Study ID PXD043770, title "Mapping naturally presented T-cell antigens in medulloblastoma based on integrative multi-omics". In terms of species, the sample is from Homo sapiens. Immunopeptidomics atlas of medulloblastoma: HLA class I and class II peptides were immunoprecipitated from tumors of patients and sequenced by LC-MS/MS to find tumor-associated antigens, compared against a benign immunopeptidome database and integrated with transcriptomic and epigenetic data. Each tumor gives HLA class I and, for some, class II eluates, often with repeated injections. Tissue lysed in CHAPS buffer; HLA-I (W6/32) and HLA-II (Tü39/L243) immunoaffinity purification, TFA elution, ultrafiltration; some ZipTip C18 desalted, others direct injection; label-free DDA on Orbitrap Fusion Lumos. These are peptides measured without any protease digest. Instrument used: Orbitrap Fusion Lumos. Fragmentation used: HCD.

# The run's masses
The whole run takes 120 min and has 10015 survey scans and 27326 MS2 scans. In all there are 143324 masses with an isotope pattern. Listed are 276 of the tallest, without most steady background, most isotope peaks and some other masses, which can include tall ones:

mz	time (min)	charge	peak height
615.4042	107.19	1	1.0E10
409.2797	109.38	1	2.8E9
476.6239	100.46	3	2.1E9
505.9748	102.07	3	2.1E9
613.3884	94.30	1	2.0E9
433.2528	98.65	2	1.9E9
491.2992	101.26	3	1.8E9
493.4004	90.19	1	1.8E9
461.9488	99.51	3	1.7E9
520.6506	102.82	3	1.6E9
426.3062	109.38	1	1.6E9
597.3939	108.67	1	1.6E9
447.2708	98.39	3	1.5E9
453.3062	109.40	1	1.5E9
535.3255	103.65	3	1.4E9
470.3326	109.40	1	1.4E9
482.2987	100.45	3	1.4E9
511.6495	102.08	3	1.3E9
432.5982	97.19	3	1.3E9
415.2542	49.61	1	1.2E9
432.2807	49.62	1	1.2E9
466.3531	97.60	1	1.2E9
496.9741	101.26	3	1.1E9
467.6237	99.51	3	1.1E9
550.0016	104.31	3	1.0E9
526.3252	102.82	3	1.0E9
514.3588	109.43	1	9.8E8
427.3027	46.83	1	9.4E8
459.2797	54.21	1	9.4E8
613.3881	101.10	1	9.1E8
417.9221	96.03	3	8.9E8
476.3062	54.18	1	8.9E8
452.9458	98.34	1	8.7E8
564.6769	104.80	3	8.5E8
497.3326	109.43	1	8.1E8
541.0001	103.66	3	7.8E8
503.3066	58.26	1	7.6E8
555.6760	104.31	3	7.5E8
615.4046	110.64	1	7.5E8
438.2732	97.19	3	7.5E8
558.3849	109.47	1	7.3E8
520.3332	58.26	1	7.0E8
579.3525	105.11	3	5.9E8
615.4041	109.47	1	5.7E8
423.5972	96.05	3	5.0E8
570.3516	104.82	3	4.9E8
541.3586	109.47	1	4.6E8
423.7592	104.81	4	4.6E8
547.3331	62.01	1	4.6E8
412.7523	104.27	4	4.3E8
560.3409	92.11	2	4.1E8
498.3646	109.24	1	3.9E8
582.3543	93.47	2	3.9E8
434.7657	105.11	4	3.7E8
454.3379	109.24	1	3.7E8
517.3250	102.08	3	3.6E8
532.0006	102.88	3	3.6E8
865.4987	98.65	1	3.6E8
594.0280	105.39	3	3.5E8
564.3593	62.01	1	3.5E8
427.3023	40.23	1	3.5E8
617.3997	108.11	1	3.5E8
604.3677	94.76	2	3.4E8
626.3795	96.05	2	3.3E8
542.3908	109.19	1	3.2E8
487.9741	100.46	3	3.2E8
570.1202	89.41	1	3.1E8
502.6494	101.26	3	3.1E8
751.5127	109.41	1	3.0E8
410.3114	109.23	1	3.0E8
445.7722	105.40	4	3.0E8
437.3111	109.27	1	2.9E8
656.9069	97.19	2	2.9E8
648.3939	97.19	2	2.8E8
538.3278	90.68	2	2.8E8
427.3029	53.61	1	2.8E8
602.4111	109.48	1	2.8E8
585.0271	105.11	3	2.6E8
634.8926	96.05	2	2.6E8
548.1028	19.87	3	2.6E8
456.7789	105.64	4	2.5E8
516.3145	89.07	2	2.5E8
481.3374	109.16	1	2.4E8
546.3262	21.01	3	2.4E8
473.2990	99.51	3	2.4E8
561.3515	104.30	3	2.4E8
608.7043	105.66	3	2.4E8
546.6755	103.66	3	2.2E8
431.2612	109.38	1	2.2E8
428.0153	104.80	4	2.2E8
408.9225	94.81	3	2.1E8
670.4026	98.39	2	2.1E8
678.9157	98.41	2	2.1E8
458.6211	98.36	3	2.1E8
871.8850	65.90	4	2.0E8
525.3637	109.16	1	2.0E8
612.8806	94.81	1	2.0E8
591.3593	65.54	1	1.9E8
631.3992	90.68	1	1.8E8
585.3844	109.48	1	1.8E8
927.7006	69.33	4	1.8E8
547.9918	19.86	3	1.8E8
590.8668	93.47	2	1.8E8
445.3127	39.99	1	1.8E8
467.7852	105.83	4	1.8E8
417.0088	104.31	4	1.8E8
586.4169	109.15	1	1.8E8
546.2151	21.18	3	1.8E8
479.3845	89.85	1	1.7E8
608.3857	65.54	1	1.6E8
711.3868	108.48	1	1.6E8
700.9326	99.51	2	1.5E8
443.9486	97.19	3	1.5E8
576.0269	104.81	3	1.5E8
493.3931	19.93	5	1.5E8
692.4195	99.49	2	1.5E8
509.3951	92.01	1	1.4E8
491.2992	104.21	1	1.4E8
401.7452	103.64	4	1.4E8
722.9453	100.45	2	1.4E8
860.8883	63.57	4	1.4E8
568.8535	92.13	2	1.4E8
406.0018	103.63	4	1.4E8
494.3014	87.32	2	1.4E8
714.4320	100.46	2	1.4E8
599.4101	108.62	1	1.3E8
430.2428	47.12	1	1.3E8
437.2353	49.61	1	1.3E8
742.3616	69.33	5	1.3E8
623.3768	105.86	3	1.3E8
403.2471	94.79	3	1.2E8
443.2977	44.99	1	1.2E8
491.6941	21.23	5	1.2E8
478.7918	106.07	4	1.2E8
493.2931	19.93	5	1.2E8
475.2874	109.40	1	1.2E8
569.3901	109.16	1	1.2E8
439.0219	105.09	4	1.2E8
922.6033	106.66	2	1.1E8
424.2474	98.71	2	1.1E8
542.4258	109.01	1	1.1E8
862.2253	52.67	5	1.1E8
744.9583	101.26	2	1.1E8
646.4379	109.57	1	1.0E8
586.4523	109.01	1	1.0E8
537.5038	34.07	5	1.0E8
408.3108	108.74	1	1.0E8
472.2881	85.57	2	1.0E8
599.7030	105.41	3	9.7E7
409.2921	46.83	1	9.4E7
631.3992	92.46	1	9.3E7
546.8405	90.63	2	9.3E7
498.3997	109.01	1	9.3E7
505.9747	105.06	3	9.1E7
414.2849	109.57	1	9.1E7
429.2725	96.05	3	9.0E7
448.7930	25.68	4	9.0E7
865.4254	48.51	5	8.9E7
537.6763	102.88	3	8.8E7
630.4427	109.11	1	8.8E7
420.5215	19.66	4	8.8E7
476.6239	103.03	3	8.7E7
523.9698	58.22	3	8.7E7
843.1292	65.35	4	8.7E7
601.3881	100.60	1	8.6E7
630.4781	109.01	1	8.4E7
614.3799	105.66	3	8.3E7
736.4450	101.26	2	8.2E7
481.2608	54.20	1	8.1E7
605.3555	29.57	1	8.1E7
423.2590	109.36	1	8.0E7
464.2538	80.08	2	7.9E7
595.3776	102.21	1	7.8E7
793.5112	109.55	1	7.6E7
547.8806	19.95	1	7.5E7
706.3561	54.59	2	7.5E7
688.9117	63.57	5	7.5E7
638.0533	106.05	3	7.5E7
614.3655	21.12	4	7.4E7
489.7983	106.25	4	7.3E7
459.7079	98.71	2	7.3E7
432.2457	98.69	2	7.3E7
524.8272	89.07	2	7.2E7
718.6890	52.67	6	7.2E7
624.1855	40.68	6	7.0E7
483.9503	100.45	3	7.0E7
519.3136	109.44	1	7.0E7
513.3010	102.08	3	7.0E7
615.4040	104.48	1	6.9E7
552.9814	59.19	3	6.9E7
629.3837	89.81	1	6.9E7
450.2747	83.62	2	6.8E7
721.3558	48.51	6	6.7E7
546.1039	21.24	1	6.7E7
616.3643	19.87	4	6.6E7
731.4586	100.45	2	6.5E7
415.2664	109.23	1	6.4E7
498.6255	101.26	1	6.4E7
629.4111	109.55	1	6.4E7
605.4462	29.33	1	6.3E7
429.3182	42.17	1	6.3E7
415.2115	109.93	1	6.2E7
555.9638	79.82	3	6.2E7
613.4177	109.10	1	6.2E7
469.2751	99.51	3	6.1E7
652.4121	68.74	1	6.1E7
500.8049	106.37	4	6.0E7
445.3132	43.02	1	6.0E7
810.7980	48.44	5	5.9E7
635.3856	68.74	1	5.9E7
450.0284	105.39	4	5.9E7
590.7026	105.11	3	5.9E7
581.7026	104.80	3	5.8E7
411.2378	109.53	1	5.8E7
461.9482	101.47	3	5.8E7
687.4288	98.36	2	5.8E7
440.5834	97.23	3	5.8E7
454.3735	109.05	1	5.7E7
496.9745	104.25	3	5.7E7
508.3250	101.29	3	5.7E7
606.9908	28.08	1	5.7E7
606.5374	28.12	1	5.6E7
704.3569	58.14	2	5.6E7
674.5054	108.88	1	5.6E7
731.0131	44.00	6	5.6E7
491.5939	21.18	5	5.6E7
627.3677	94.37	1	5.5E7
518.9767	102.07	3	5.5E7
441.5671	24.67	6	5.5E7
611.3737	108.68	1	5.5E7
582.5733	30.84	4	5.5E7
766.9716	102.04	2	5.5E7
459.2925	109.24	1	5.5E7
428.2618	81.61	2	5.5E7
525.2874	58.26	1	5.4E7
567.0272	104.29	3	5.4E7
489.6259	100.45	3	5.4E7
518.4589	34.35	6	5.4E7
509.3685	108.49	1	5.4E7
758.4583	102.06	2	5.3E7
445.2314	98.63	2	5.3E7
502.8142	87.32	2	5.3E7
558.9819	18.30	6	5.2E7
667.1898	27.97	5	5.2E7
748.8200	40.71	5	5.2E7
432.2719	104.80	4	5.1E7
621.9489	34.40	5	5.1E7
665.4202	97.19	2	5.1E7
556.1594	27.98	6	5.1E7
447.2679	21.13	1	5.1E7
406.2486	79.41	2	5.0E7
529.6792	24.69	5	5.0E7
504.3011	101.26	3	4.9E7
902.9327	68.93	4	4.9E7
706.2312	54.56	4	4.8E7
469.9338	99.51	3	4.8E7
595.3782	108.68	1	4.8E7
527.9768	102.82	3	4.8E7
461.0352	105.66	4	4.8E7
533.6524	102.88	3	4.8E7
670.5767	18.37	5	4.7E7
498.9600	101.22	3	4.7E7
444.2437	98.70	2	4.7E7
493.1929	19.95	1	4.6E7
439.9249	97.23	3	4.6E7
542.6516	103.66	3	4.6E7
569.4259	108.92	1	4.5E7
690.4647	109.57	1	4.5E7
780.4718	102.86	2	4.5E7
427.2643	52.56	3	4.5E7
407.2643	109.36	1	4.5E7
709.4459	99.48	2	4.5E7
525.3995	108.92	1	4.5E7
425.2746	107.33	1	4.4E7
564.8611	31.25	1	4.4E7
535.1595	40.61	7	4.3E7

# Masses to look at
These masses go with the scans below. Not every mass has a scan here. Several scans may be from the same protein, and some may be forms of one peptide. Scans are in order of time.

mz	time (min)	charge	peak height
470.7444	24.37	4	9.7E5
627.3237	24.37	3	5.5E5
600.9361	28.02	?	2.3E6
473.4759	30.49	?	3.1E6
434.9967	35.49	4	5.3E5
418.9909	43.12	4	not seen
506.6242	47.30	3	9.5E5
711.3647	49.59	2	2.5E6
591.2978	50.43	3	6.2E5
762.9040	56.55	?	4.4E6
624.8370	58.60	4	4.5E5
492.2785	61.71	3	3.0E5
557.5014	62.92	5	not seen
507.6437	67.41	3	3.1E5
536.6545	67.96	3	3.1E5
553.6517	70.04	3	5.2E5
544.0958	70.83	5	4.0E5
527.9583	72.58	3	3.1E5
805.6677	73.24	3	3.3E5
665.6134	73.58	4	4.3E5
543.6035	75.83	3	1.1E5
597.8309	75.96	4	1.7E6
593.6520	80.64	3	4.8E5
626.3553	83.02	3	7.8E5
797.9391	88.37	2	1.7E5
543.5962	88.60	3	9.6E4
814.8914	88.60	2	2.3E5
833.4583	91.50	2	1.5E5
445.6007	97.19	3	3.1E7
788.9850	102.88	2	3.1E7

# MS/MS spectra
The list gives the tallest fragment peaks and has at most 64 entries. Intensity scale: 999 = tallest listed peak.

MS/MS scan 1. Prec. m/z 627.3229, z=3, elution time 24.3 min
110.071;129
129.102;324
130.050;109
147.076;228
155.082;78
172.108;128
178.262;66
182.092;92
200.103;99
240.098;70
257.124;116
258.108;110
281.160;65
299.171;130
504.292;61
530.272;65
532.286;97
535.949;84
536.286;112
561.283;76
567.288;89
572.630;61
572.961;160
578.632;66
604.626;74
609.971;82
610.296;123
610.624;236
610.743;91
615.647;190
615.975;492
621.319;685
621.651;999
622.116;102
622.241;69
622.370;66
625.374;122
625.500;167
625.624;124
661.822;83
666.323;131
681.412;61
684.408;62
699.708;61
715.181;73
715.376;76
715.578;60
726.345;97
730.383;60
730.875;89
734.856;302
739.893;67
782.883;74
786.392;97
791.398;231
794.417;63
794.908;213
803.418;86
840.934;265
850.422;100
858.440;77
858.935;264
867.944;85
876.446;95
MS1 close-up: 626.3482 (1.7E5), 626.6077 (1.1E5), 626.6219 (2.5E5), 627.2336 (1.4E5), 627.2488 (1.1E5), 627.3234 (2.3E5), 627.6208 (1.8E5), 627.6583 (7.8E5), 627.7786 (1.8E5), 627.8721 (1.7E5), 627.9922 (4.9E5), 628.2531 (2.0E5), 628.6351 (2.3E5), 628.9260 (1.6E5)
Ion assignments:
- y1, 147.08
- y8++, 536.29
- y10++, 666.32
- y11++, 734.86
- y12++, 791.40
- y13++, 840.93
- y14++, 876.45
- b2, 200.10
- b3, 299.17
- b13++, 803.42
- y1-NH3, 130.05
- y2-H2O, 257.12
- y2-NH3, 258.11
- y11-NH3++, 726.35
- y12-NH3++, 782.88
- y14-NH3++, 867.94
- b2-H2O, 182.09
- b3-H2O, 281.16
- b5-NH3, 532.29
- b12-H2O++, 730.38
- b12-NH3++, 730.88
- b13-H2O++, 794.42
- b13-NH3++, 794.91
- b14-H2O++, 858.44
- b14-NH3++, 858.94
- a2, 172.11
- precursor-H2O+++, 621.32
- precursor-NH3+++, 621.65
- immonium H, 110.07
Possible identities:
* QAVLHMEQRKQQQQQ (prob. 99%)

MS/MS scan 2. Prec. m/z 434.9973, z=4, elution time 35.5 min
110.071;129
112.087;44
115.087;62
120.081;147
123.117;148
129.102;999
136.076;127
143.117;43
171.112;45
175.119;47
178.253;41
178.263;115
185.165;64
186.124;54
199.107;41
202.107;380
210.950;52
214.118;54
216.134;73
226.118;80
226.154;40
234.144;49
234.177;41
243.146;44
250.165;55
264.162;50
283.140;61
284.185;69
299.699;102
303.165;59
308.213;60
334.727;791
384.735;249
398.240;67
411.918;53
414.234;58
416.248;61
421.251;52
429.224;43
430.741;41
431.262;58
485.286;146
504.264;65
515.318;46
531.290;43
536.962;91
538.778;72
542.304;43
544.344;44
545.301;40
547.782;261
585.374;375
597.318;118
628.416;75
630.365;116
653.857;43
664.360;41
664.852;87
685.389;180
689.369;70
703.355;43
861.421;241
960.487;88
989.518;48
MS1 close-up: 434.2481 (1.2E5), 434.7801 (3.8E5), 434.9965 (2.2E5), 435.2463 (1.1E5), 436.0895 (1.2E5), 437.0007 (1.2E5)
Ion assignments:
- y2, 234.14
- y9++, 504.26
- y10++, 547.78
- y11++, 597.32
- y12++, 653.86
- y15+++, 536.96
- b2, 216.13
- b3, 303.17
- b4, 431.26
- b5, 544.34
- y9-H2O, 989.52
- y10-H2O++, 538.78
- b2-NH3, 199.11
- b4-NH3, 414.23
- b5-NH3++, 264.16
- precursor-NH3++++, 430.74
- immonium R-NH3, 112.09
- immonium F, 120.08
Possible identities:
* KSSKLVSANRLFGDKS (prob. 99%)

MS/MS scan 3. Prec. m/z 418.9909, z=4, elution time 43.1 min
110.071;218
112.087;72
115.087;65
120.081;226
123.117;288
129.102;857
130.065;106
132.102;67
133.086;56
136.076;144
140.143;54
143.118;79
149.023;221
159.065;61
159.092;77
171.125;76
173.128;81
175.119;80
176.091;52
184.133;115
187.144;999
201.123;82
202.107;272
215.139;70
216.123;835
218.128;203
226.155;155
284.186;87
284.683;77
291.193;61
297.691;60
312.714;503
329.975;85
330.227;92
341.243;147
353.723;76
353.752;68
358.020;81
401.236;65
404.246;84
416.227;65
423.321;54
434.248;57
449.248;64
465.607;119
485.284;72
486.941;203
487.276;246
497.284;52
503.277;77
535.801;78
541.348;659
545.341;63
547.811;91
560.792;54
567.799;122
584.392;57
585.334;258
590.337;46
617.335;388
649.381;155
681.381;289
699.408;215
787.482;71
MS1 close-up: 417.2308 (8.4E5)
Ion assignments:
- y1, 132.10
- y5, 545.34
- y7, 787.48
- y9++, 503.28
- y10++, 567.80
- y11++, 617.34
- y12++, 681.38
- y13+++, 486.94
- b2, 215.14
- y2-H2O, 201.12
- y10-CH4SO++, 535.80
- y11-CH4SO++, 585.33
- y12-CH4SO++, 649.38
- a2, 187.14
- immonium R-NH3, 112.09
- y13+++ M+1, 487.28
Possible identities:
* TLPKVEAM[Oxidation]NKRLGSL (prob. 99%)

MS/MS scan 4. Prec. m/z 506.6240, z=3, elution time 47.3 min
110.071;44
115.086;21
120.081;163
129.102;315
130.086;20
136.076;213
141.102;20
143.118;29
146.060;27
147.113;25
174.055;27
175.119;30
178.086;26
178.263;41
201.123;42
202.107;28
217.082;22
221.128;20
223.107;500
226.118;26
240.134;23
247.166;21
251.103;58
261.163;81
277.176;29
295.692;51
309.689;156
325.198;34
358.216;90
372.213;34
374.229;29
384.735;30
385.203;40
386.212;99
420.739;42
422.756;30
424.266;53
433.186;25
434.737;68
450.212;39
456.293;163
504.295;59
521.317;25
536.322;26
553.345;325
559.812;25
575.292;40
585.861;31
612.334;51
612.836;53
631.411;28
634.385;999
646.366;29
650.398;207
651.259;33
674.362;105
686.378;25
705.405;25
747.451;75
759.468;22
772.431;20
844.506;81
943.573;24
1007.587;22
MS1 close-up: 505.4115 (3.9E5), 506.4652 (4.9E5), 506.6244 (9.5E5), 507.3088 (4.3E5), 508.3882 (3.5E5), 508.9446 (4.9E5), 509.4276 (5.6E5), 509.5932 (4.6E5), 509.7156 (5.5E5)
Ion assignments:
- y1, 175.12
- y4, 456.29
- y5, 553.35
- y5++, 277.18
- y6, 650.40
- y7, 747.45
- y7++, 374.23
- y8, 844.51
- y8++, 422.76
- y9, 943.57
- y11++, 585.86
- y12++, 634.39
- b2, 251.10
- b5, 575.29
- b6, 674.36
- b7++, 386.21
- b8++, 434.74
- y5-NH3, 536.32
- a2, 223.11
- a6, 646.37
- internal PAR, 325.20
- internal PARV, 424.27
- internal PARVP, 521.32
- immonium Y, 136.08
Possible identities:
* SYPARVPPPPPIAR (prob. 99%)

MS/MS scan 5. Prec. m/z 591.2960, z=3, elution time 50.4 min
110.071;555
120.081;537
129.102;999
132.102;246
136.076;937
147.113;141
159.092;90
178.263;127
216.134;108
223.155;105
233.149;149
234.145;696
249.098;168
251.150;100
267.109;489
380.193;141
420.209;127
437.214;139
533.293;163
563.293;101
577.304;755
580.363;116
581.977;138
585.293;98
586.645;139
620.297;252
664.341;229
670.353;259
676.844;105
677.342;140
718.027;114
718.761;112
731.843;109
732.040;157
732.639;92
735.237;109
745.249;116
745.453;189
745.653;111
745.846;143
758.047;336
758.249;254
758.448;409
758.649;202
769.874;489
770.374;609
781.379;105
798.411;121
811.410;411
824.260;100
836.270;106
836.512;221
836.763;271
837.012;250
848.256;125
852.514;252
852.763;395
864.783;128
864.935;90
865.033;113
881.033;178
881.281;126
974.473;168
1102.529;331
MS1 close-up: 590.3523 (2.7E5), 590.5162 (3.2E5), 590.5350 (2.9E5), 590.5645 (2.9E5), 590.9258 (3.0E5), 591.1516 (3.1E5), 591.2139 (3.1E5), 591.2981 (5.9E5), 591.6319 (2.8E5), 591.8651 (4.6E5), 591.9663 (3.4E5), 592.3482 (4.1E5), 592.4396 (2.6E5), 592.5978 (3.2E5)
Ion assignments:
- y1, 147.11
- y2, 234.15
- y4, 420.21
- y5, 533.29
- y6, 670.35
- y7, 798.41
- b5, 563.29
- b6, 664.34
- b7, 811.41
- b8, 974.47
- b9, 1102.53
- b10++, 620.30
- b11++, 676.84
- b13++, 769.87
- y1-H2O, 129.10
- y2-H2O, 216.13
- y7-NH3, 781.38
- precursor-H2O+++, 585.29
- internal HLAD, 437.21
- immonium H, 110.07
- immonium F, 120.08
- immonium Y, 136.08
- b11++ M+1, 677.34
- b13++ M+1, 770.37
Possible identities:
* SRFATTFYQHLADSK (prob. 99%)

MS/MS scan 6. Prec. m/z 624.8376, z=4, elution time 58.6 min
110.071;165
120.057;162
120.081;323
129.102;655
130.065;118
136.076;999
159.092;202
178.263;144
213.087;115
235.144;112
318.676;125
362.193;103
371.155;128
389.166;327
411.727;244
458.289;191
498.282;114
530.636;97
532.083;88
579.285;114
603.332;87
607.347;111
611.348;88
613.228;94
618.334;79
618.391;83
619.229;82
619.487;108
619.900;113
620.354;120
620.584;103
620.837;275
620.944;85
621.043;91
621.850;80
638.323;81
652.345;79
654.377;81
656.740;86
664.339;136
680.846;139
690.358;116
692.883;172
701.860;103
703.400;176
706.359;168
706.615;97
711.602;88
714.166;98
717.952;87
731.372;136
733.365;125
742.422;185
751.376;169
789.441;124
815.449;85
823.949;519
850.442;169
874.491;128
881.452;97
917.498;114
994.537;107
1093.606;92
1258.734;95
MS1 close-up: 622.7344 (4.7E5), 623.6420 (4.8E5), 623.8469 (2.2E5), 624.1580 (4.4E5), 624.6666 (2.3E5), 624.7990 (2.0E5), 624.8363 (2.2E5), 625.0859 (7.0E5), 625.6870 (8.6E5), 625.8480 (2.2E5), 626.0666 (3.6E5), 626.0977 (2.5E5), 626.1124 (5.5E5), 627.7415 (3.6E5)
Ion assignments:
- y4, 389.17
- y8, 881.45
- y9, 994.54
- y10, 1093.61
- y11++, 611.35
- y12++, 692.88
- y13++, 742.42
- y14++, 823.95
- b5, 664.34
- b6, 751.38
- b7, 850.44
- b10++, 638.32
- b17+++, 703.40
- y4-H2O, 371.16
- y14-NH3++, 815.45
- b6-H2O, 733.37
- precursor-NH3++++, 620.58
- immonium H, 110.07
- immonium Y, 136.08
- precursor-NH3++++ M+1, 620.84
Possible identities:
* RKESYSVYVYKVLKQVHPDTG (prob. 99%)

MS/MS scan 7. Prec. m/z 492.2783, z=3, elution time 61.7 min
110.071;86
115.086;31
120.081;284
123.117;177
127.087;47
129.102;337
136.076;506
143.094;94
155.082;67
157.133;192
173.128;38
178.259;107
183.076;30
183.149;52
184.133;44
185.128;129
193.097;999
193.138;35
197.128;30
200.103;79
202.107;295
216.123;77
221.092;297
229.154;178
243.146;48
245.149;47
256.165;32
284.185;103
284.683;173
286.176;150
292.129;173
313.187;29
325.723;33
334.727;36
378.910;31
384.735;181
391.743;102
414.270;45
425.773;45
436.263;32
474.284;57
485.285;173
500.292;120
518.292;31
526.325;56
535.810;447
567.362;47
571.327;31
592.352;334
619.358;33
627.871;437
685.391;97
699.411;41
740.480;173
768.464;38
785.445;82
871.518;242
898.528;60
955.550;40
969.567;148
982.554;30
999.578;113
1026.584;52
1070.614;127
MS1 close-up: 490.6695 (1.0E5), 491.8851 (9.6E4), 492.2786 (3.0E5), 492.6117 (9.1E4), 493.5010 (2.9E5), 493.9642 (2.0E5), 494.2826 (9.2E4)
Ion assignments:
- y2, 229.15
- y3, 286.18
- y4, 414.27
- y7, 740.48
- y8, 871.52
- y8++, 436.26
- y9, 999.58
- y9++, 500.29
- y10, 1070.61
- y10++, 535.81
- y11++, 592.35
- y12++, 627.87
- b2, 221.09
- b3, 292.13
- y9-NH3, 982.55
- y12-NH3++, 619.36
- a2, 193.10
- internal GP-CO, 127.09
- internal GP, 155.08
- internal AL-CO, 157.13
- internal AL, 185.13
- internal AQ, 200.10
- internal ALA, 256.17
- internal LAQ, 313.19
- immonium Y, 136.08
Possible identities:
* GYALAQMGRLKGPL (prob. 99%)

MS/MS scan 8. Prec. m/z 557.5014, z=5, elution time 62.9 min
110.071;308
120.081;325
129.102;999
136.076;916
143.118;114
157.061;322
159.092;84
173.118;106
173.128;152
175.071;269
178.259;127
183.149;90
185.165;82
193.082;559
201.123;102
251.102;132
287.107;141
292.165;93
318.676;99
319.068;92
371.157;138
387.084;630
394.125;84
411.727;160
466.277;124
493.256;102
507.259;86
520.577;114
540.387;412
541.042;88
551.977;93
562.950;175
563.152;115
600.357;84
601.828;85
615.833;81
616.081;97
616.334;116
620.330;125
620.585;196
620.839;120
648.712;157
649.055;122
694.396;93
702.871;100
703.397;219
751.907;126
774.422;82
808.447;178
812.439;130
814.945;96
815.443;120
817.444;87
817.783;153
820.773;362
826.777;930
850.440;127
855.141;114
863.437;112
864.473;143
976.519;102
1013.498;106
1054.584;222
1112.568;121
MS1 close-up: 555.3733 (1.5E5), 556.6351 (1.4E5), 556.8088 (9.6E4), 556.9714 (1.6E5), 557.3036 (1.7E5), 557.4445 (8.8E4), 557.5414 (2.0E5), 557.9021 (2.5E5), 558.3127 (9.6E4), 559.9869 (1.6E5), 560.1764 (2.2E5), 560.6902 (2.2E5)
Ion assignments:
- y2, 193.08
- b7, 850.44
- b8, 1013.50
- b8++, 507.26
- b9, 1112.57
- b12++, 751.91
- b13++, 808.45
- b17++, 1054.58
- b17+++, 703.40
- b21+++, 826.78
- b22+++, 864.47
- y2-H2O, 175.07
- internal PDTG, 371.16
- immonium H, 110.07
- immonium Y, 136.08
Possible identities:
* RKESYSVYVYKVLKQVHPDTGISS (prob. 90%)

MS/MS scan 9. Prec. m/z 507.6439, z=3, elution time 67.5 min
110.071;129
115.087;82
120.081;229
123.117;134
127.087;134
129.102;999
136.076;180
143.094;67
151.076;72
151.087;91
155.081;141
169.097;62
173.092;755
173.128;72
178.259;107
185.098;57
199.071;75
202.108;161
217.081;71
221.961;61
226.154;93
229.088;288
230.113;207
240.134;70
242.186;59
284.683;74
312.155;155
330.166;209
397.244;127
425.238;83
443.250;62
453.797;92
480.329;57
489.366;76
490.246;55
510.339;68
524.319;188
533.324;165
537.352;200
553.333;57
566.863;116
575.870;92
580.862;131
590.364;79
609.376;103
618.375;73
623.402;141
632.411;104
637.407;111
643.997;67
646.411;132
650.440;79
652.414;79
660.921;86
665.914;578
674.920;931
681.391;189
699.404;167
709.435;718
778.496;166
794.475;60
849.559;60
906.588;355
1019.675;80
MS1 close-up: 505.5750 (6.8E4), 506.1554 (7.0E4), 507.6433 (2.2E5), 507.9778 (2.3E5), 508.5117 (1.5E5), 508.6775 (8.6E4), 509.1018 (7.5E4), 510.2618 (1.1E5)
Ion assignments:
- y2, 173.09
- y3, 230.11
- y7, 709.44
- b2, 217.08
- b3, 330.17
- b4, 443.25
- b6, 699.40
- b9++, 533.32
- b11++, 646.41
- b12++, 674.92
- y2-H2O, 155.08
- b2-H2O, 199.07
- b3-H2O, 312.16
- b4-H2O, 425.24
- b5-H2O, 553.33
- b6-H2O, 681.39
- b7-H2O, 794.48
- b9-H2O++, 524.32
- b10-H2O++, 580.86
- b11-H2O++, 637.41
- b12-H2O++, 665.91
- internal IK, 242.19
- internal IPRI, 480.33
- internal PRILG, 537.35
Possible identities:
* ESLIKQIPRILGPG (prob. 99%)

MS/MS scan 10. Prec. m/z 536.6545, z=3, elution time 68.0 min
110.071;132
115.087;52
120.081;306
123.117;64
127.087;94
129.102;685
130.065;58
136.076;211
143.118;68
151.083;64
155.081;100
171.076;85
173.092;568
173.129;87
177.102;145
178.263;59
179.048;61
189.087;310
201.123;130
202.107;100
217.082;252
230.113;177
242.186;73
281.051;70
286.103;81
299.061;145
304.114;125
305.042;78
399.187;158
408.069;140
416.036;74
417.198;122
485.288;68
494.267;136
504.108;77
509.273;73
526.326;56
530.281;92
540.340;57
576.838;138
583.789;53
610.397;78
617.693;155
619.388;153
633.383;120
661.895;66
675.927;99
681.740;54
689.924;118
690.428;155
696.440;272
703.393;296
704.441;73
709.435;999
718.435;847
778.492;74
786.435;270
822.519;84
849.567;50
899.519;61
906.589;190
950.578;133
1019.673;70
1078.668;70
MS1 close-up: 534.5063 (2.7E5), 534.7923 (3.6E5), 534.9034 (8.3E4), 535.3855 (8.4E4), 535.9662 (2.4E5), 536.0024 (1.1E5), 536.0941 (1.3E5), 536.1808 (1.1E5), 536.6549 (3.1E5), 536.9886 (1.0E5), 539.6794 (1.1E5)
Against scan 9, this peptide measures about 87.03 Da heavier. The peaks in common include scan 9's y2, y3 and y7. Shifted by that mass, divided by the ion's charge: that scan's b2 to 304.11 (b3 here), b3 to 417.20 (b4 here), b4 to 530.28 (b5 here), b6 to 786.44 (b7 here), b9++ to 576.84 (b10++ here).
Ion assignments:
- y2, 173.09
- y3, 230.11
- y7, 709.44
- y8, 822.52
- y9, 950.58
- y10, 1078.67
- y13++, 696.44
- b2, 217.08
- b3, 304.11
- b4, 417.20
- b5, 530.28
- b7, 786.44
- b8, 899.52
- b10++, 576.84
- b11++, 633.38
- b12++, 689.92
- b13++, 718.44
- y2-H2O, 155.08
- b3-H2O, 286.10
- b4-H2O, 399.19
- a2, 189.09
- internal SL-CO, 173.13
- internal SL, 201.12
- internal IK, 242.19
- b12++ M+1, 690.43
Possible identities:
* SESLIKQIPRILGPG (prob. 99%)

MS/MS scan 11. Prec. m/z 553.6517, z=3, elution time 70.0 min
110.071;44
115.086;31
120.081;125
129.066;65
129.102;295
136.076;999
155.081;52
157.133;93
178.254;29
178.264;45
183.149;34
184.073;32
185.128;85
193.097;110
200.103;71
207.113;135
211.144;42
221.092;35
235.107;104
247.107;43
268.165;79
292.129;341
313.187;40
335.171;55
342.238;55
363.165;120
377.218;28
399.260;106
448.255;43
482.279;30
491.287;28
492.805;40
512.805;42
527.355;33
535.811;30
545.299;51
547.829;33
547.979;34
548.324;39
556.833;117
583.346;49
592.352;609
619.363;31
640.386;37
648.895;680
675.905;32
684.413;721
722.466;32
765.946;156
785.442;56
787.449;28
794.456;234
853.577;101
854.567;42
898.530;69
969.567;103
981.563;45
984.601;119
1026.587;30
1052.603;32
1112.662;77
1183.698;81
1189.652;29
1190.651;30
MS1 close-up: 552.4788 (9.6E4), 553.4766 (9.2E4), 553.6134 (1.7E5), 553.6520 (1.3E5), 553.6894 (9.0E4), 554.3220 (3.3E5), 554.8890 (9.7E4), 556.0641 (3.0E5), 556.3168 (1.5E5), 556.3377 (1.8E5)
Relative to scan 7, this peptide measures about 184.12 Da heavier. Shifted by that mass, divided by the ion's charge: that scan's y9 to 1183.70 (y11 here), y9++ to 592.35 (y11++ here), y11++ to 684.41 (y13++ here).
Ion assignments:
- y3, 342.24
- y4, 399.26
- y5, 527.36
- y9, 984.60
- y9++, 492.81
- y10, 1112.66
- y10++, 556.83
- y11, 1183.70
- y11++, 592.35
- y12++, 648.90
- y13++, 684.41
- y14++, 765.95
- y15++, 794.46
- b2, 129.07
- b3, 292.13
- b4, 363.17
- y10-NH3++, 548.32
- y12-NH3++, 640.39
- y13-NH3++, 675.91
- a4, 335.17
- precursor-NH3+++, 547.98
- internal GP, 155.08
- internal AL-CO, 157.13
- internal PL-CO, 183.15
- internal AL, 185.13
- internal GY-CO, 193.10
- internal AQ, 200.10
- internal YA-CO, 207.11
- internal PL, 211.14
- internal GY, 221.09
- internal YA, 235.11
- internal GPL, 268.17
- internal LAQ, 313.19
- immonium Y, 136.08
Possible identities:
* AGYALAQMGRLKGPLL (prob. 99%)

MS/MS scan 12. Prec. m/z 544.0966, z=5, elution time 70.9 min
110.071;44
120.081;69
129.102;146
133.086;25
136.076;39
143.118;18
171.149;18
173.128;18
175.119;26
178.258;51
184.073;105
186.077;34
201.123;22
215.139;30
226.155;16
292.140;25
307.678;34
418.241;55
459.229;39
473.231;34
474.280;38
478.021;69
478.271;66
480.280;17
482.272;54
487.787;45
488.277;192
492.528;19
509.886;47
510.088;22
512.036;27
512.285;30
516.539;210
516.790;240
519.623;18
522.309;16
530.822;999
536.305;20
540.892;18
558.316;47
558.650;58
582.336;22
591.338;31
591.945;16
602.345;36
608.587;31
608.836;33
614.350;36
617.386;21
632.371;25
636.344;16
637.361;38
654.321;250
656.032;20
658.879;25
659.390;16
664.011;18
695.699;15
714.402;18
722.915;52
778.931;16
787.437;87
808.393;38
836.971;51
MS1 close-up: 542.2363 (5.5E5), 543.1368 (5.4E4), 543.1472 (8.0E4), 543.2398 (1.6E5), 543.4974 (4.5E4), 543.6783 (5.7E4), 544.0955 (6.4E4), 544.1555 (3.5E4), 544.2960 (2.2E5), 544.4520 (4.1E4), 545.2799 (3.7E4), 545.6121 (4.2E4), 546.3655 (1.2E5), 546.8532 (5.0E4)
Ion assignments:
- y1, 175.12
- y3, 418.24
- y5, 632.37
- y10++, 602.35
- y12++, 722.92
- y13++, 787.44
- y14++, 836.97
- y14+++, 558.32
- y15+++, 591.34
- y17+++, 656.03
- b6, 654.32
- b8, 808.39
- b9++, 473.23
- b19+++, 695.70
- y12-NH3++, 714.40
- internal PGH, 292.14
- internal DLPR, 482.27
- immonium H, 110.07
- y14+++ M+1, 558.65
Possible identities:
* GDLPRDPGHVVEQLSRSLQTLKDR (prob. 99%)

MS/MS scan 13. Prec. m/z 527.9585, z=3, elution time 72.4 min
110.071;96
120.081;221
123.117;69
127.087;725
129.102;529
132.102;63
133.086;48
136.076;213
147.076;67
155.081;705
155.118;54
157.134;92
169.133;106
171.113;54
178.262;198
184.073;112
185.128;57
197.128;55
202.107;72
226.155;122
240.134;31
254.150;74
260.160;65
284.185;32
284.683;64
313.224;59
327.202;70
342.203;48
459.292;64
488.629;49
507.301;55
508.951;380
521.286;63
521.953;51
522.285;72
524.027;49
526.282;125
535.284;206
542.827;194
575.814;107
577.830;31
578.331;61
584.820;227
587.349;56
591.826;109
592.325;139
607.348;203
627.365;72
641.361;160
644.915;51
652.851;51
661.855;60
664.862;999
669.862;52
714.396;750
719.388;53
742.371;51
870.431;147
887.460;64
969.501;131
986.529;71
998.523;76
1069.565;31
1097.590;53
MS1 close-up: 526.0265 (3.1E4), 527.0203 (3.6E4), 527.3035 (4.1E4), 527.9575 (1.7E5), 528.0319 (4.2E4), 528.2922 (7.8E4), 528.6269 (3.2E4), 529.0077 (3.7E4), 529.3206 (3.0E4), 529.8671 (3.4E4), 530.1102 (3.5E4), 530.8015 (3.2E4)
Ion assignments:
- y2, 147.08
- y3, 260.16
- y5, 459.29
- y6, 587.35
- y10++, 542.83
- y11++, 607.35
- y12++, 664.86
- y13++, 714.40
- y14+++, 508.95
- b2, 155.08
- b3, 254.15
- b12++, 661.86
- b12-H2O++, 652.85
- a2, 127.09
- a3, 226.16
- precursor-H2O+++, 521.95
- precursor-NH3+++, 522.29
- internal AI-CO, 157.13
- internal PV-CO, 169.13
- internal IG, 171.11
- internal AI, 185.13
- internal PV, 197.13
- internal KAI, 313.22
Possible identities:
* GPVDEVRELQKAIGA (prob. 99%)

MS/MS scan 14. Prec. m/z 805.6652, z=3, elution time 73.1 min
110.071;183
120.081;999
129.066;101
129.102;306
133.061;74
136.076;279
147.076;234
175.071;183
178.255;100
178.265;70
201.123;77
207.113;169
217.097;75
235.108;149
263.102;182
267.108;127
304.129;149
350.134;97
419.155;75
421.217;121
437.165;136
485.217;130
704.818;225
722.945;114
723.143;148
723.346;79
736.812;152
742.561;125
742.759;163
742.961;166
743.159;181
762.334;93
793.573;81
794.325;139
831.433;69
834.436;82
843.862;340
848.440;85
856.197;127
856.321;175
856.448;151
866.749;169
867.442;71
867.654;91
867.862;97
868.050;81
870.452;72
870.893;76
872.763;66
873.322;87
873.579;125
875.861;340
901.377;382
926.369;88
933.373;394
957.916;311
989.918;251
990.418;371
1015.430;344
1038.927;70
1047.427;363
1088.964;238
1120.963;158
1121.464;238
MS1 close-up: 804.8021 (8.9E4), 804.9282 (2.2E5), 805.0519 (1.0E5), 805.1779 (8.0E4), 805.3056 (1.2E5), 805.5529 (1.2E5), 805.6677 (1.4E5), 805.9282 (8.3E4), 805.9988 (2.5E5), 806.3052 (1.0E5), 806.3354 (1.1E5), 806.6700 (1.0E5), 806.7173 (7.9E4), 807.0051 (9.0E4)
Ion assignments:
- y3, 485.22
- y6, 926.37
- y10++, 736.81
- y11++, 794.33
- y12++, 875.86
- y13++, 933.37
- y14++, 989.92
- y15++, 1047.43
- y16++, 1120.96
- b2, 175.07
- b4, 437.17
- y3-CH4SO, 421.22
- y10-CH4SO++, 704.82
- y11-CH4SO++, 762.33
- y12-CH4SO++, 843.86
- y13-CH4SO++, 901.38
- y14-CH4SO++, 957.92
- y15-CH4SO++, 1015.43
- y16-CH4SO++, 1088.96
- b3-H2O, 304.13
- b4-H2O, 419.16
- a2, 147.08
- internal SFD, 350.13
- immonium F, 120.08
- immonium Y, 136.08
- y14++ M+1, 990.42
- y16++ M+1, 1121.46
Possible identities:
* SSFDLDYDFQRDYYDRM[Oxidation]Y (prob. 99%)

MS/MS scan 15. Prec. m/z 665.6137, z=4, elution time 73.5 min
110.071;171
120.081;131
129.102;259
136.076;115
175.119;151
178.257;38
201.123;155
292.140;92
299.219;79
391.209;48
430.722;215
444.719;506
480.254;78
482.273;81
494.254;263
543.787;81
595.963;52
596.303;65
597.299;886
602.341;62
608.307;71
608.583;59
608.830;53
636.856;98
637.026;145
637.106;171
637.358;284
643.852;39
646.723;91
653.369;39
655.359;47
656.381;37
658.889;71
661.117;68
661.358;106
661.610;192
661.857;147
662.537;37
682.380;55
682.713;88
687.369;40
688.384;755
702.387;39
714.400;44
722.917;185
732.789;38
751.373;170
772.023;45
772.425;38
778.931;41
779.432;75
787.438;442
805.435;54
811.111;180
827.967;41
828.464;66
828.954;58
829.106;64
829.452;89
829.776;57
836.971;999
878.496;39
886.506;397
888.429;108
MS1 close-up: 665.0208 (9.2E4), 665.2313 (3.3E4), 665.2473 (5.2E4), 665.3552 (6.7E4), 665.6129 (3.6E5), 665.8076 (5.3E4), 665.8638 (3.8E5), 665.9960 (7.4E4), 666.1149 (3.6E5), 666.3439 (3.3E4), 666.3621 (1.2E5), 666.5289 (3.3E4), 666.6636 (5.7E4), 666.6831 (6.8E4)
Compared with scan 12, this peptide measures about 57.02 Da lighter. Recurring here: that scan's y1, y10++, y12++, y13++ and y14++. Moved by the same mass, divided by the ion's charge: that scan's b6 to 597.30 (b5 here), b8 to 751.37 (b7 here), b9++ to 444.72 (b8++ here), y17+++ to 637.03 (y16+++ here).
Ion assignments:
- y1, 175.12
- y10++, 602.34
- y11++, 658.89
- y12++, 722.92
- y13++, 787.44
- y14++, 836.97
- y15++, 886.51
- y16+++, 637.03
- y18+++, 688.38
- y21+++, 811.11
- y21++++, 608.58
- y22++++, 636.86
- b4, 482.27
- b5, 597.30
- b7, 751.37
- b8, 888.43
- b8++, 444.72
- b9++, 494.25
- b10++, 543.79
- b11++, 608.31
- b22+++, 829.11
- y12-NH3++, 714.40
- y13-NH3++, 778.93
- y14-H2O++, 827.97
- y14-NH3++, 828.46
- a2, 201.12
- precursor-NH3++++, 661.36
- internal PGH, 292.14
- internal PGHV, 391.21
- immonium H, 110.07
- y21++++ M+1, 608.83
- y22++++ M+1, 637.11
- y22++++ M+2, 637.36
- precursor-NH3++++ M+1, 661.61
- precursor-NH3++++ M+2, 661.86
- y13-NH3++ M+1, 779.43
Possible identities:
* DLPRDPGHVVEQLSRSLQTLKDR (prob. 99%)

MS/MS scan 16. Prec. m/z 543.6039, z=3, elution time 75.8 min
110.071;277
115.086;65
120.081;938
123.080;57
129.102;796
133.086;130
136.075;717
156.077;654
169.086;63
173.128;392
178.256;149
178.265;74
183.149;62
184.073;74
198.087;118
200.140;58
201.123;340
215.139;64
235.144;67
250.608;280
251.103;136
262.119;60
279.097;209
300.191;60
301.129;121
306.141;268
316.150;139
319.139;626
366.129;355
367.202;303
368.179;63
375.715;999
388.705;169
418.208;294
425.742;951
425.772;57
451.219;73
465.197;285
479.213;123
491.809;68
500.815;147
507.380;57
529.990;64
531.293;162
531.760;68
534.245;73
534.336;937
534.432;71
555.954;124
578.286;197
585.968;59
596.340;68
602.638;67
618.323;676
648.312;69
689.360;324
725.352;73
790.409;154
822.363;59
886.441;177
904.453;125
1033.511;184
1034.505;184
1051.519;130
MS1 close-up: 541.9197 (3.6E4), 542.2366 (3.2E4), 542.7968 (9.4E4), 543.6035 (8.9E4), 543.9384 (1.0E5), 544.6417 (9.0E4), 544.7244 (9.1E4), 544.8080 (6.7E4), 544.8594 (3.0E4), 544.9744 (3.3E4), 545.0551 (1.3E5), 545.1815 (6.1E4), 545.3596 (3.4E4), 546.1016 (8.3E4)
Ion assignments:
- y1, 156.08
- y2, 319.14
- y3, 418.21
- y4, 531.29
- y5, 618.32
- y6, 689.36
- y7, 790.41
- y8, 904.45
- y9, 1051.52
- b2, 201.12
- b3, 316.15
- b4, 479.21
- b5, 578.29
- b6, 725.35
- y2-H2O, 301.13
- y8-H2O, 886.44
- y9-H2O, 1033.51
- b7-NH3, 822.36
- a2, 173.13
- a4, 451.22
- internal DY-CO, 251.10
- internal FN, 262.12
- internal DY, 279.10
- internal SLV, 300.19
- internal SDY, 366.13
- internal SDYV, 465.20
- immonium H, 110.07
- immonium F, 120.08
- immonium Y, 136.08
Possible identities:
* ISDYVFNTASLVYH (prob. 99%)

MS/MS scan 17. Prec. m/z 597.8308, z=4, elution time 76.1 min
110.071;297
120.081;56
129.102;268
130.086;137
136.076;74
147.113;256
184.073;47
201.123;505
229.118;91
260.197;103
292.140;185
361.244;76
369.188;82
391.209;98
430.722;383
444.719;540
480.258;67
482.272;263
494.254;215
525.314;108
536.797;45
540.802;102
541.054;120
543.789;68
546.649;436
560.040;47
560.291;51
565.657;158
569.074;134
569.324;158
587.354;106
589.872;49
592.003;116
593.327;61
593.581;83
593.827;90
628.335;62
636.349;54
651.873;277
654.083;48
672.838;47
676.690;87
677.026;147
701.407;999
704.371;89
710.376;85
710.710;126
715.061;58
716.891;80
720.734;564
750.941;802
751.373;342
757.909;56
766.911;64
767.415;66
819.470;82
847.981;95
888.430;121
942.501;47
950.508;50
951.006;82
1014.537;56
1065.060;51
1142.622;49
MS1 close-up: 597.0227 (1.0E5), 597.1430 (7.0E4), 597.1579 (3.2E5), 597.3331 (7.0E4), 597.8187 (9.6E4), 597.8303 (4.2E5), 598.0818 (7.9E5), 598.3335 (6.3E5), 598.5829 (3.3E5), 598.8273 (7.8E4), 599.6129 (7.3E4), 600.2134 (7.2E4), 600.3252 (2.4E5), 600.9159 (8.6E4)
Relative to scan 15, the neutral mass is about 271.13 Da lighter. Recurring here: scan 15's b4, b7, b8, b8++, b9++ and b10++. Shifted by that mass, divided by the ion's charge: that scan's y12++ to 587.35 (y10++ here), y13++ to 651.87 (y11++ here), y14++ to 701.41 (y12++ here), y15++ to 750.94 (y13++ here), y16+++ to 546.65 (y14+++ here).
Ion assignments:
- y1, 147.11
- y2, 260.20
- y3, 361.24
- y10++, 587.35
- y11++, 651.87
- y12++, 701.41
- y13++, 750.94
- y14++, 819.47
- y14+++, 546.65
- y15++, 847.98
- y15+++, 565.66
- y17+++, 636.35
- y19+++, 720.73
- y19++++, 540.80
- y20++++, 569.07
- b2, 229.12
- b4, 482.27
- b7, 751.37
- b8, 888.43
- b8++, 444.72
- b9++, 494.25
- b10++, 543.79
- b17++, 950.51
- b18++, 1014.54
- b18+++, 676.69
- b19++, 1065.06
- b19+++, 710.38
- y1-H2O, 129.10
- y1-NH3, 130.09
- a2, 201.12
- precursor-H2O++++, 593.33
- internal PGH, 292.14
- internal PRD, 369.19
- internal PGHV, 391.21
- immonium H, 110.07
- y19++++ M+1, 541.05
- y20++++ M+1, 569.32
- precursor-H2O++++ M+1, 593.58
- precursor-H2O++++ M+2, 593.83
- b18+++ M+1, 677.03
- b19+++ M+1, 710.71
- b17++ M+1, 951.01
Possible identities:
* DLPRDPGHVVEQLSRSLQTLK (prob. 99%)

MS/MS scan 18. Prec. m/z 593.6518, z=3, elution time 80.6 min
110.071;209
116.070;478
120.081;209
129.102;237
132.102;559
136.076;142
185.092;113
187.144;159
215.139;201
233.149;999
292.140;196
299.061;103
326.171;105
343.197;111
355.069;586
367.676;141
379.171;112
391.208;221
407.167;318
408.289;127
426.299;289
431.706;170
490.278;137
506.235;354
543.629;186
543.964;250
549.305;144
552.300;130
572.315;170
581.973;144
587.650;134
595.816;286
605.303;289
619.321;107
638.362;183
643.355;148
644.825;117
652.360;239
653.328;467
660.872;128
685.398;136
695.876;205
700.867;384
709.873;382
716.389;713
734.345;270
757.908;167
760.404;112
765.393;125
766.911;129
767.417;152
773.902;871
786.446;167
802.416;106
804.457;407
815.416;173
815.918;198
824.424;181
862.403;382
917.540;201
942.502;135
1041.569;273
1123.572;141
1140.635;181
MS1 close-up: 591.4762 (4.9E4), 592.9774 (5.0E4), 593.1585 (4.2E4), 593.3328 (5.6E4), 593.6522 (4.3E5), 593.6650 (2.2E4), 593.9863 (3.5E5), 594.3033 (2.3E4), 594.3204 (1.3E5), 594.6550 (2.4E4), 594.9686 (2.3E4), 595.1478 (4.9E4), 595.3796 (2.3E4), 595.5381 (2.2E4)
Ion assignments:
- y1, 132.10
- y2, 233.15
- y7, 804.46
- y8, 917.54
- b4, 407.17
- b5, 506.24
- b6, 605.30
- b7, 734.35
- b7++, 367.68
- b8, 862.40
- b8++, 431.71
- b12++, 653.33
- b13++, 709.87
- b14++, 773.90
- b15++, 824.42
- y2-H2O, 215.14
- y3-H2O, 343.20
- y7-H2O, 786.45
- b13-H2O++, 700.87
- b14-NH3++, 765.39
- b15-H2O++, 815.42
- b15-NH3++, 815.92
- a2, 185.09
- a4, 379.17
- precursor-H2O+++, 587.65
- internal PGH, 292.14
- internal PGHV, 391.21
- internal PGHVV, 490.28
- internal PGHVVE, 619.32
- immonium H, 110.07
Possible identities:
* DPGHVVEQLSRSLQTL (prob. 99%)

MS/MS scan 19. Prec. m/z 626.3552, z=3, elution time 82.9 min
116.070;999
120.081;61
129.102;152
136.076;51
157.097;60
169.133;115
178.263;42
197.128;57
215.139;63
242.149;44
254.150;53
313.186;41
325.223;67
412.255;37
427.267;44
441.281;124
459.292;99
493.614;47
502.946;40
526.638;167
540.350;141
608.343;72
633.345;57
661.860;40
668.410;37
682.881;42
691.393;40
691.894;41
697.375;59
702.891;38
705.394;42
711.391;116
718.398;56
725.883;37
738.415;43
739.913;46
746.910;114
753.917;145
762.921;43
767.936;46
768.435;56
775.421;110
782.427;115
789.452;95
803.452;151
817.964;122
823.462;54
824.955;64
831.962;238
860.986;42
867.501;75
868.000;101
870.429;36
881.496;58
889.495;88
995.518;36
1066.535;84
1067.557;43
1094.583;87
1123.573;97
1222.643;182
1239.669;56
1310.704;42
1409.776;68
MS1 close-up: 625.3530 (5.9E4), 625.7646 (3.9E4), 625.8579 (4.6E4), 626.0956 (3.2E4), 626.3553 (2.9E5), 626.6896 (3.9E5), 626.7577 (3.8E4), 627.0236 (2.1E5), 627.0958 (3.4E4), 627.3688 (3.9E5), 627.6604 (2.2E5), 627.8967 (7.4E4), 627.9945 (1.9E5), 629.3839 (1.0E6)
Ion assignments:
- y1, 116.07
- y2, 215.14
- y14++, 762.92
- y16++, 860.99
- y17++, 889.50
- b2, 157.10
- b3, 254.15
- b10, 1094.58
- b11, 1222.64
- b13++, 711.39
- b14++, 767.94
- b16++, 831.96
- b17++, 881.50
- y2-H2O, 197.13
- y14-H2O++, 753.92
- y15-H2O++, 803.45
- a2, 129.10
- internal LQ, 242.15
- internal AIGA, 313.19
- internal LQKA, 441.28
- b14++ M+1, 768.44
Possible identities:
* VGPVDEVRELQKAIGAVP (prob. 99%)

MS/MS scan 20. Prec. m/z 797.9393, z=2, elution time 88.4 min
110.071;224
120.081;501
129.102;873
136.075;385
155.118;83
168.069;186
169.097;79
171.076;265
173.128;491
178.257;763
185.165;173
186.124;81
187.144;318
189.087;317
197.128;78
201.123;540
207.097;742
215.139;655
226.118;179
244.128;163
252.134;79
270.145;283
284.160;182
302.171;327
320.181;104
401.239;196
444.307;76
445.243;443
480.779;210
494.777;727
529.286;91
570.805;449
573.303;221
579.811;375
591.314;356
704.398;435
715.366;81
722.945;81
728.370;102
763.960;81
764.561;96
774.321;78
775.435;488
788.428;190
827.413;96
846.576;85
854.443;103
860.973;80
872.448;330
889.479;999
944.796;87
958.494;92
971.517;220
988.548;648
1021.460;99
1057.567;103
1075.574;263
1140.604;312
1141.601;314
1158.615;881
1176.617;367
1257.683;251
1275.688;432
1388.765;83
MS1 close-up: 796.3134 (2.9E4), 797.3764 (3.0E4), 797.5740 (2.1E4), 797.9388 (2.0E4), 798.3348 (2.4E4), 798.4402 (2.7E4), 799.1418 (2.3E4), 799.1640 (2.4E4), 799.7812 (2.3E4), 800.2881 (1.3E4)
Ion assignments:
- y2, 207.10
- y3, 320.18
- b2, 201.12
- b5, 591.31
- b6, 704.40
- b7, 775.44
- b8, 889.48
- b8++, 445.24
- b9, 988.55
- b9++, 494.78
- b10, 1075.57
- b11, 1176.62
- b12, 1275.69
- b13, 1388.77
- y2-H2O, 189.09
- y3-H2O, 302.17
- y4-H2O, 401.24
- b5-H2O, 573.30
- b8-NH3, 872.45
- b9-NH3, 971.52
- b10-H2O, 1057.57
- b10-H2O++, 529.29
- b11-H2O, 1158.62
- b11-H2O++, 579.81
- b12-H2O, 1257.68
- a2, 173.13
- internal LT-CO, 187.14
- internal LT-H2O, 197.13
- internal LT, 215.14
- internal DK, 244.13
- immonium F, 120.08
Possible identities:
* SLDKFLANVSTVLTS (prob. 99%)

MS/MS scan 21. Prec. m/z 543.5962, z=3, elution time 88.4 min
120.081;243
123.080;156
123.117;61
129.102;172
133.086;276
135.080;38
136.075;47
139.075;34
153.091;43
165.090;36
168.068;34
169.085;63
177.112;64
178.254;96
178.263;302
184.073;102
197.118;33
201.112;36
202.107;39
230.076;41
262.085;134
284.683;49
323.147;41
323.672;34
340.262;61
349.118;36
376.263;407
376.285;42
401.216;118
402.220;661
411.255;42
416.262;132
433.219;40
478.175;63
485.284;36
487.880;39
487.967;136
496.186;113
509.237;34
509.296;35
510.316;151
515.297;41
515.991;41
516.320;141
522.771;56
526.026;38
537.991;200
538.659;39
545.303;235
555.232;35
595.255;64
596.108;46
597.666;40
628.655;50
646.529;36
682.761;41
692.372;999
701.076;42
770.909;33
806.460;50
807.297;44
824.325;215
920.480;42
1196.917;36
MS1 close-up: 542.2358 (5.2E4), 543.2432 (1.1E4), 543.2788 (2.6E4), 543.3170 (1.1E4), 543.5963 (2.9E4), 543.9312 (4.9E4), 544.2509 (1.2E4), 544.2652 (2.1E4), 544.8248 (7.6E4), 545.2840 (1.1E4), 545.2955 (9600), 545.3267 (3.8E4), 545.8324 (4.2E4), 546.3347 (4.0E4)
Ion assignments:
- y4, 416.26
- y5, 545.30
- y6, 692.37
- y8, 920.48
- b2, 262.09
- b3, 349.12
- b4, 496.19
- b5, 595.26
- b7, 824.33
- b4-H2O, 478.18
- b7-NH3, 807.30
- internal FER, 433.22
- immonium F, 120.08
Possible identities:
* M[Oxidation]NSFVNDIFERIAG (prob. 99%)

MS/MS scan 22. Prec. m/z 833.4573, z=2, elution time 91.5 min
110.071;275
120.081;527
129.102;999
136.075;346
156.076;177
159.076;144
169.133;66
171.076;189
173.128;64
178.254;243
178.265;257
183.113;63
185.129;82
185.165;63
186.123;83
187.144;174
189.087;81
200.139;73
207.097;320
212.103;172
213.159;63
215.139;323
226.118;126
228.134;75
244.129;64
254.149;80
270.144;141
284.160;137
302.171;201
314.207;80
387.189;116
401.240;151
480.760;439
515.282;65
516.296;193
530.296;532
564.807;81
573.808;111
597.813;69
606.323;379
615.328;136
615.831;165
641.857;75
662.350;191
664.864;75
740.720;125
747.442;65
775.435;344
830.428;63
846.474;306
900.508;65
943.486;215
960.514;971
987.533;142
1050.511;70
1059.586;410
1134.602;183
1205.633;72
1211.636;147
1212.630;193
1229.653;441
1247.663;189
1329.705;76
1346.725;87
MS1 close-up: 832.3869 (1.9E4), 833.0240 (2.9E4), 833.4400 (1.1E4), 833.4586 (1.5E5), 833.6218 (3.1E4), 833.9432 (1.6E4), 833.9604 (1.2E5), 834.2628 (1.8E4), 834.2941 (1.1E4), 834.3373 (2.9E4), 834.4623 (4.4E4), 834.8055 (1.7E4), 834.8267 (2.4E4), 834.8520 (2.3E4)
Relative to scan 20, this peptide measures about 71.04 Da heavier. The peaks in common include scan 20's y2. Moved by the same mass, divided by the ion's charge: that scan's b5 to 662.35 (b6 here), b6 to 775.44 (b7 here), b7 to 846.47 (b8 here), b8 to 960.51 (b9 here), b8++ to 480.76 (b9++ here).
Ion assignments:
- y2, 207.10
- b2, 159.08
- b4, 387.19
- b5, 515.28
- b6, 662.35
- b7, 775.44
- b8, 846.47
- b9, 960.51
- b9++, 480.76
- b10, 1059.59
- b10++, 530.30
- b11++, 573.81
- b12, 1247.66
- b13, 1346.73
- y2-H2O, 189.09
- y3-H2O, 302.17
- y4-H2O, 401.24
- y10-NH3, 987.53
- y11-NH3, 1134.60
- b3-H2O, 254.15
- b9-NH3, 943.49
- b11-H2O++, 564.81
- b12-H2O, 1229.65
- b12-H2O++, 615.33
- b13-NH3, 1329.71
- b13-H2O++, 664.86
- a7, 747.44
- internal LA, 185.13
- internal VL-CO, 185.17
- internal LT-CO, 187.14
- internal VL, 213.16
- internal LT, 215.14
- internal DK, 244.13
- internal TVL, 314.21
- immonium F, 120.08
- b12-H2O++ M+1, 615.83
Possible identities:
* ASLDKFLANVSTVLTS (prob. 99%)

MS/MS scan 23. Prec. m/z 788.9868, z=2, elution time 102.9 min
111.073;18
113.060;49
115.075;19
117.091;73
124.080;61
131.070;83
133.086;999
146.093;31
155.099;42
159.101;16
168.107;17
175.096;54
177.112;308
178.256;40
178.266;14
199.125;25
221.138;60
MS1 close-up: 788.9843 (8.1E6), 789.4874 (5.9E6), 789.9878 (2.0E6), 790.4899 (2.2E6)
Ion assignments: -
Possible identities: no confident match

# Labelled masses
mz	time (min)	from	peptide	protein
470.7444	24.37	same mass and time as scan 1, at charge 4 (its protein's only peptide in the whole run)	QAVLHMEQRKQQQQQ	NUCB1 (rests on one peptide)
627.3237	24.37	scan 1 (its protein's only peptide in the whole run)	QAVLHMEQRKQQQQQ	NUCB1 (rests on one peptide)
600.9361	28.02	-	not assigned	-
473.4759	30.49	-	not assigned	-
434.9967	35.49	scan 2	KSSKLVSANRLFGDKS	SERPINC1
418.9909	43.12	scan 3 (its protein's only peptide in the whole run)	TLPKVEAM[Oxidation]NKRLGSL	XRCC6 (rests on one peptide)
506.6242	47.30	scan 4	SYPARVPPPPPIAR	HNRNPC
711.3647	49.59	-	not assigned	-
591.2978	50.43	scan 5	SRFATTFYQHLADSK	SERPINC1
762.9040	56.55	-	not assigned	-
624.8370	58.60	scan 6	RKESYSVYVYKVLKQVHPDTG	H2BC12 (or a close relative)
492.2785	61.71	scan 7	GYALAQMGRLKGPL	C3
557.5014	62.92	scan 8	RKESYSVYVYKVLKQVHPDTGISS	H2BC12 (or a close relative)
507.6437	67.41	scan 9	ESLIKQIPRILGPG	RPL10A
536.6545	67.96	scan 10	SESLIKQIPRILGPG	RPL10A
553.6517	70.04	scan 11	AGYALAQMGRLKGPLL	C3
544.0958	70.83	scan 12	GDLPRDPGHVVEQLSRSLQTLKDR	NPTX2
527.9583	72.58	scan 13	GPVDEVRELQKAIGA	CTSD
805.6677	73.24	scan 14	SSFDLDYDFQRDYYDRM[Oxidation]Y	HNRNPC
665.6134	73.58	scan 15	DLPRDPGHVVEQLSRSLQTLKDR	NPTX2
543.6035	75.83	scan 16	ISDYVFNTASLVYH	LBP
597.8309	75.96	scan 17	DLPRDPGHVVEQLSRSLQTLK	NPTX2
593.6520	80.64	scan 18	DPGHVVEQLSRSLQTL	NPTX2
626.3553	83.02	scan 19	VGPVDEVRELQKAIGAVP	CTSD
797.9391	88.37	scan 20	SLDKFLANVSTVLTS	HBA of Bos taurus (or a close relative), a contaminant
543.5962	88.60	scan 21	M[Oxidation]NSFVNDIFERIAG	H2BC12 (or a close relative)
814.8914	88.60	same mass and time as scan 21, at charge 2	M[Oxidation]NSFVNDIFERIAG	H2BC12 (or a close relative)
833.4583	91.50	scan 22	ASLDKFLANVSTVLTS	HBA of Bos taurus (or a close relative), a contaminant
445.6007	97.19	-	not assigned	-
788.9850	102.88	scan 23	likely an ethoxylated polymer, in a series 44.026 Da apart in neutral mass	-

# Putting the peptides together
- Scans 2 and 5: 2 peptides of Antithrombin-III (SERPINC1, P01008). These scans cover residues 88-102 and 168-183 of its 464 residues.
- Scans 4 and 14: 2 peptides of Heterogeneous nuclear ribonucleoproteins C1/C2 (HNRNPC, P07910). These scans cover residues 120-151 of its 306 residues.
- Scans 6, 8 and 21: 3 peptides of Histone H2B type 1-K (H2BC12, O60814). These scans cover residues 34-57 and 63-76 of its 126 residues. Each could also come from a close relative.
- Scans 7 and 11: 2 peptides of Complement C3 (C3, P01024). These scans cover residues 1192-1207 of its 1663 residues.
- Scans 9 and 10: 2 peptides of Large ribosomal subunit protein uL1 (RPL10A, P62906). These scans cover residues 113-127 of its 217 residues.
- Scans 12, 15, 17 and 18: 4 peptides of Neuronal pentraxin-2 (NPTX2, P47972). These scans cover residues 114-137 of its 431 residues.
- Scans 13 and 19: 2 peptides of Cathepsin D (CTSD, P07339). These scans cover residues 302-319 of its 412 residues.
- Scans 20 and 22: 2 peptides of Hemoglobin subunit alpha (HBA, P01966, Bos taurus), a common contaminant. These scans cover residues 124-139 of its 142 residues.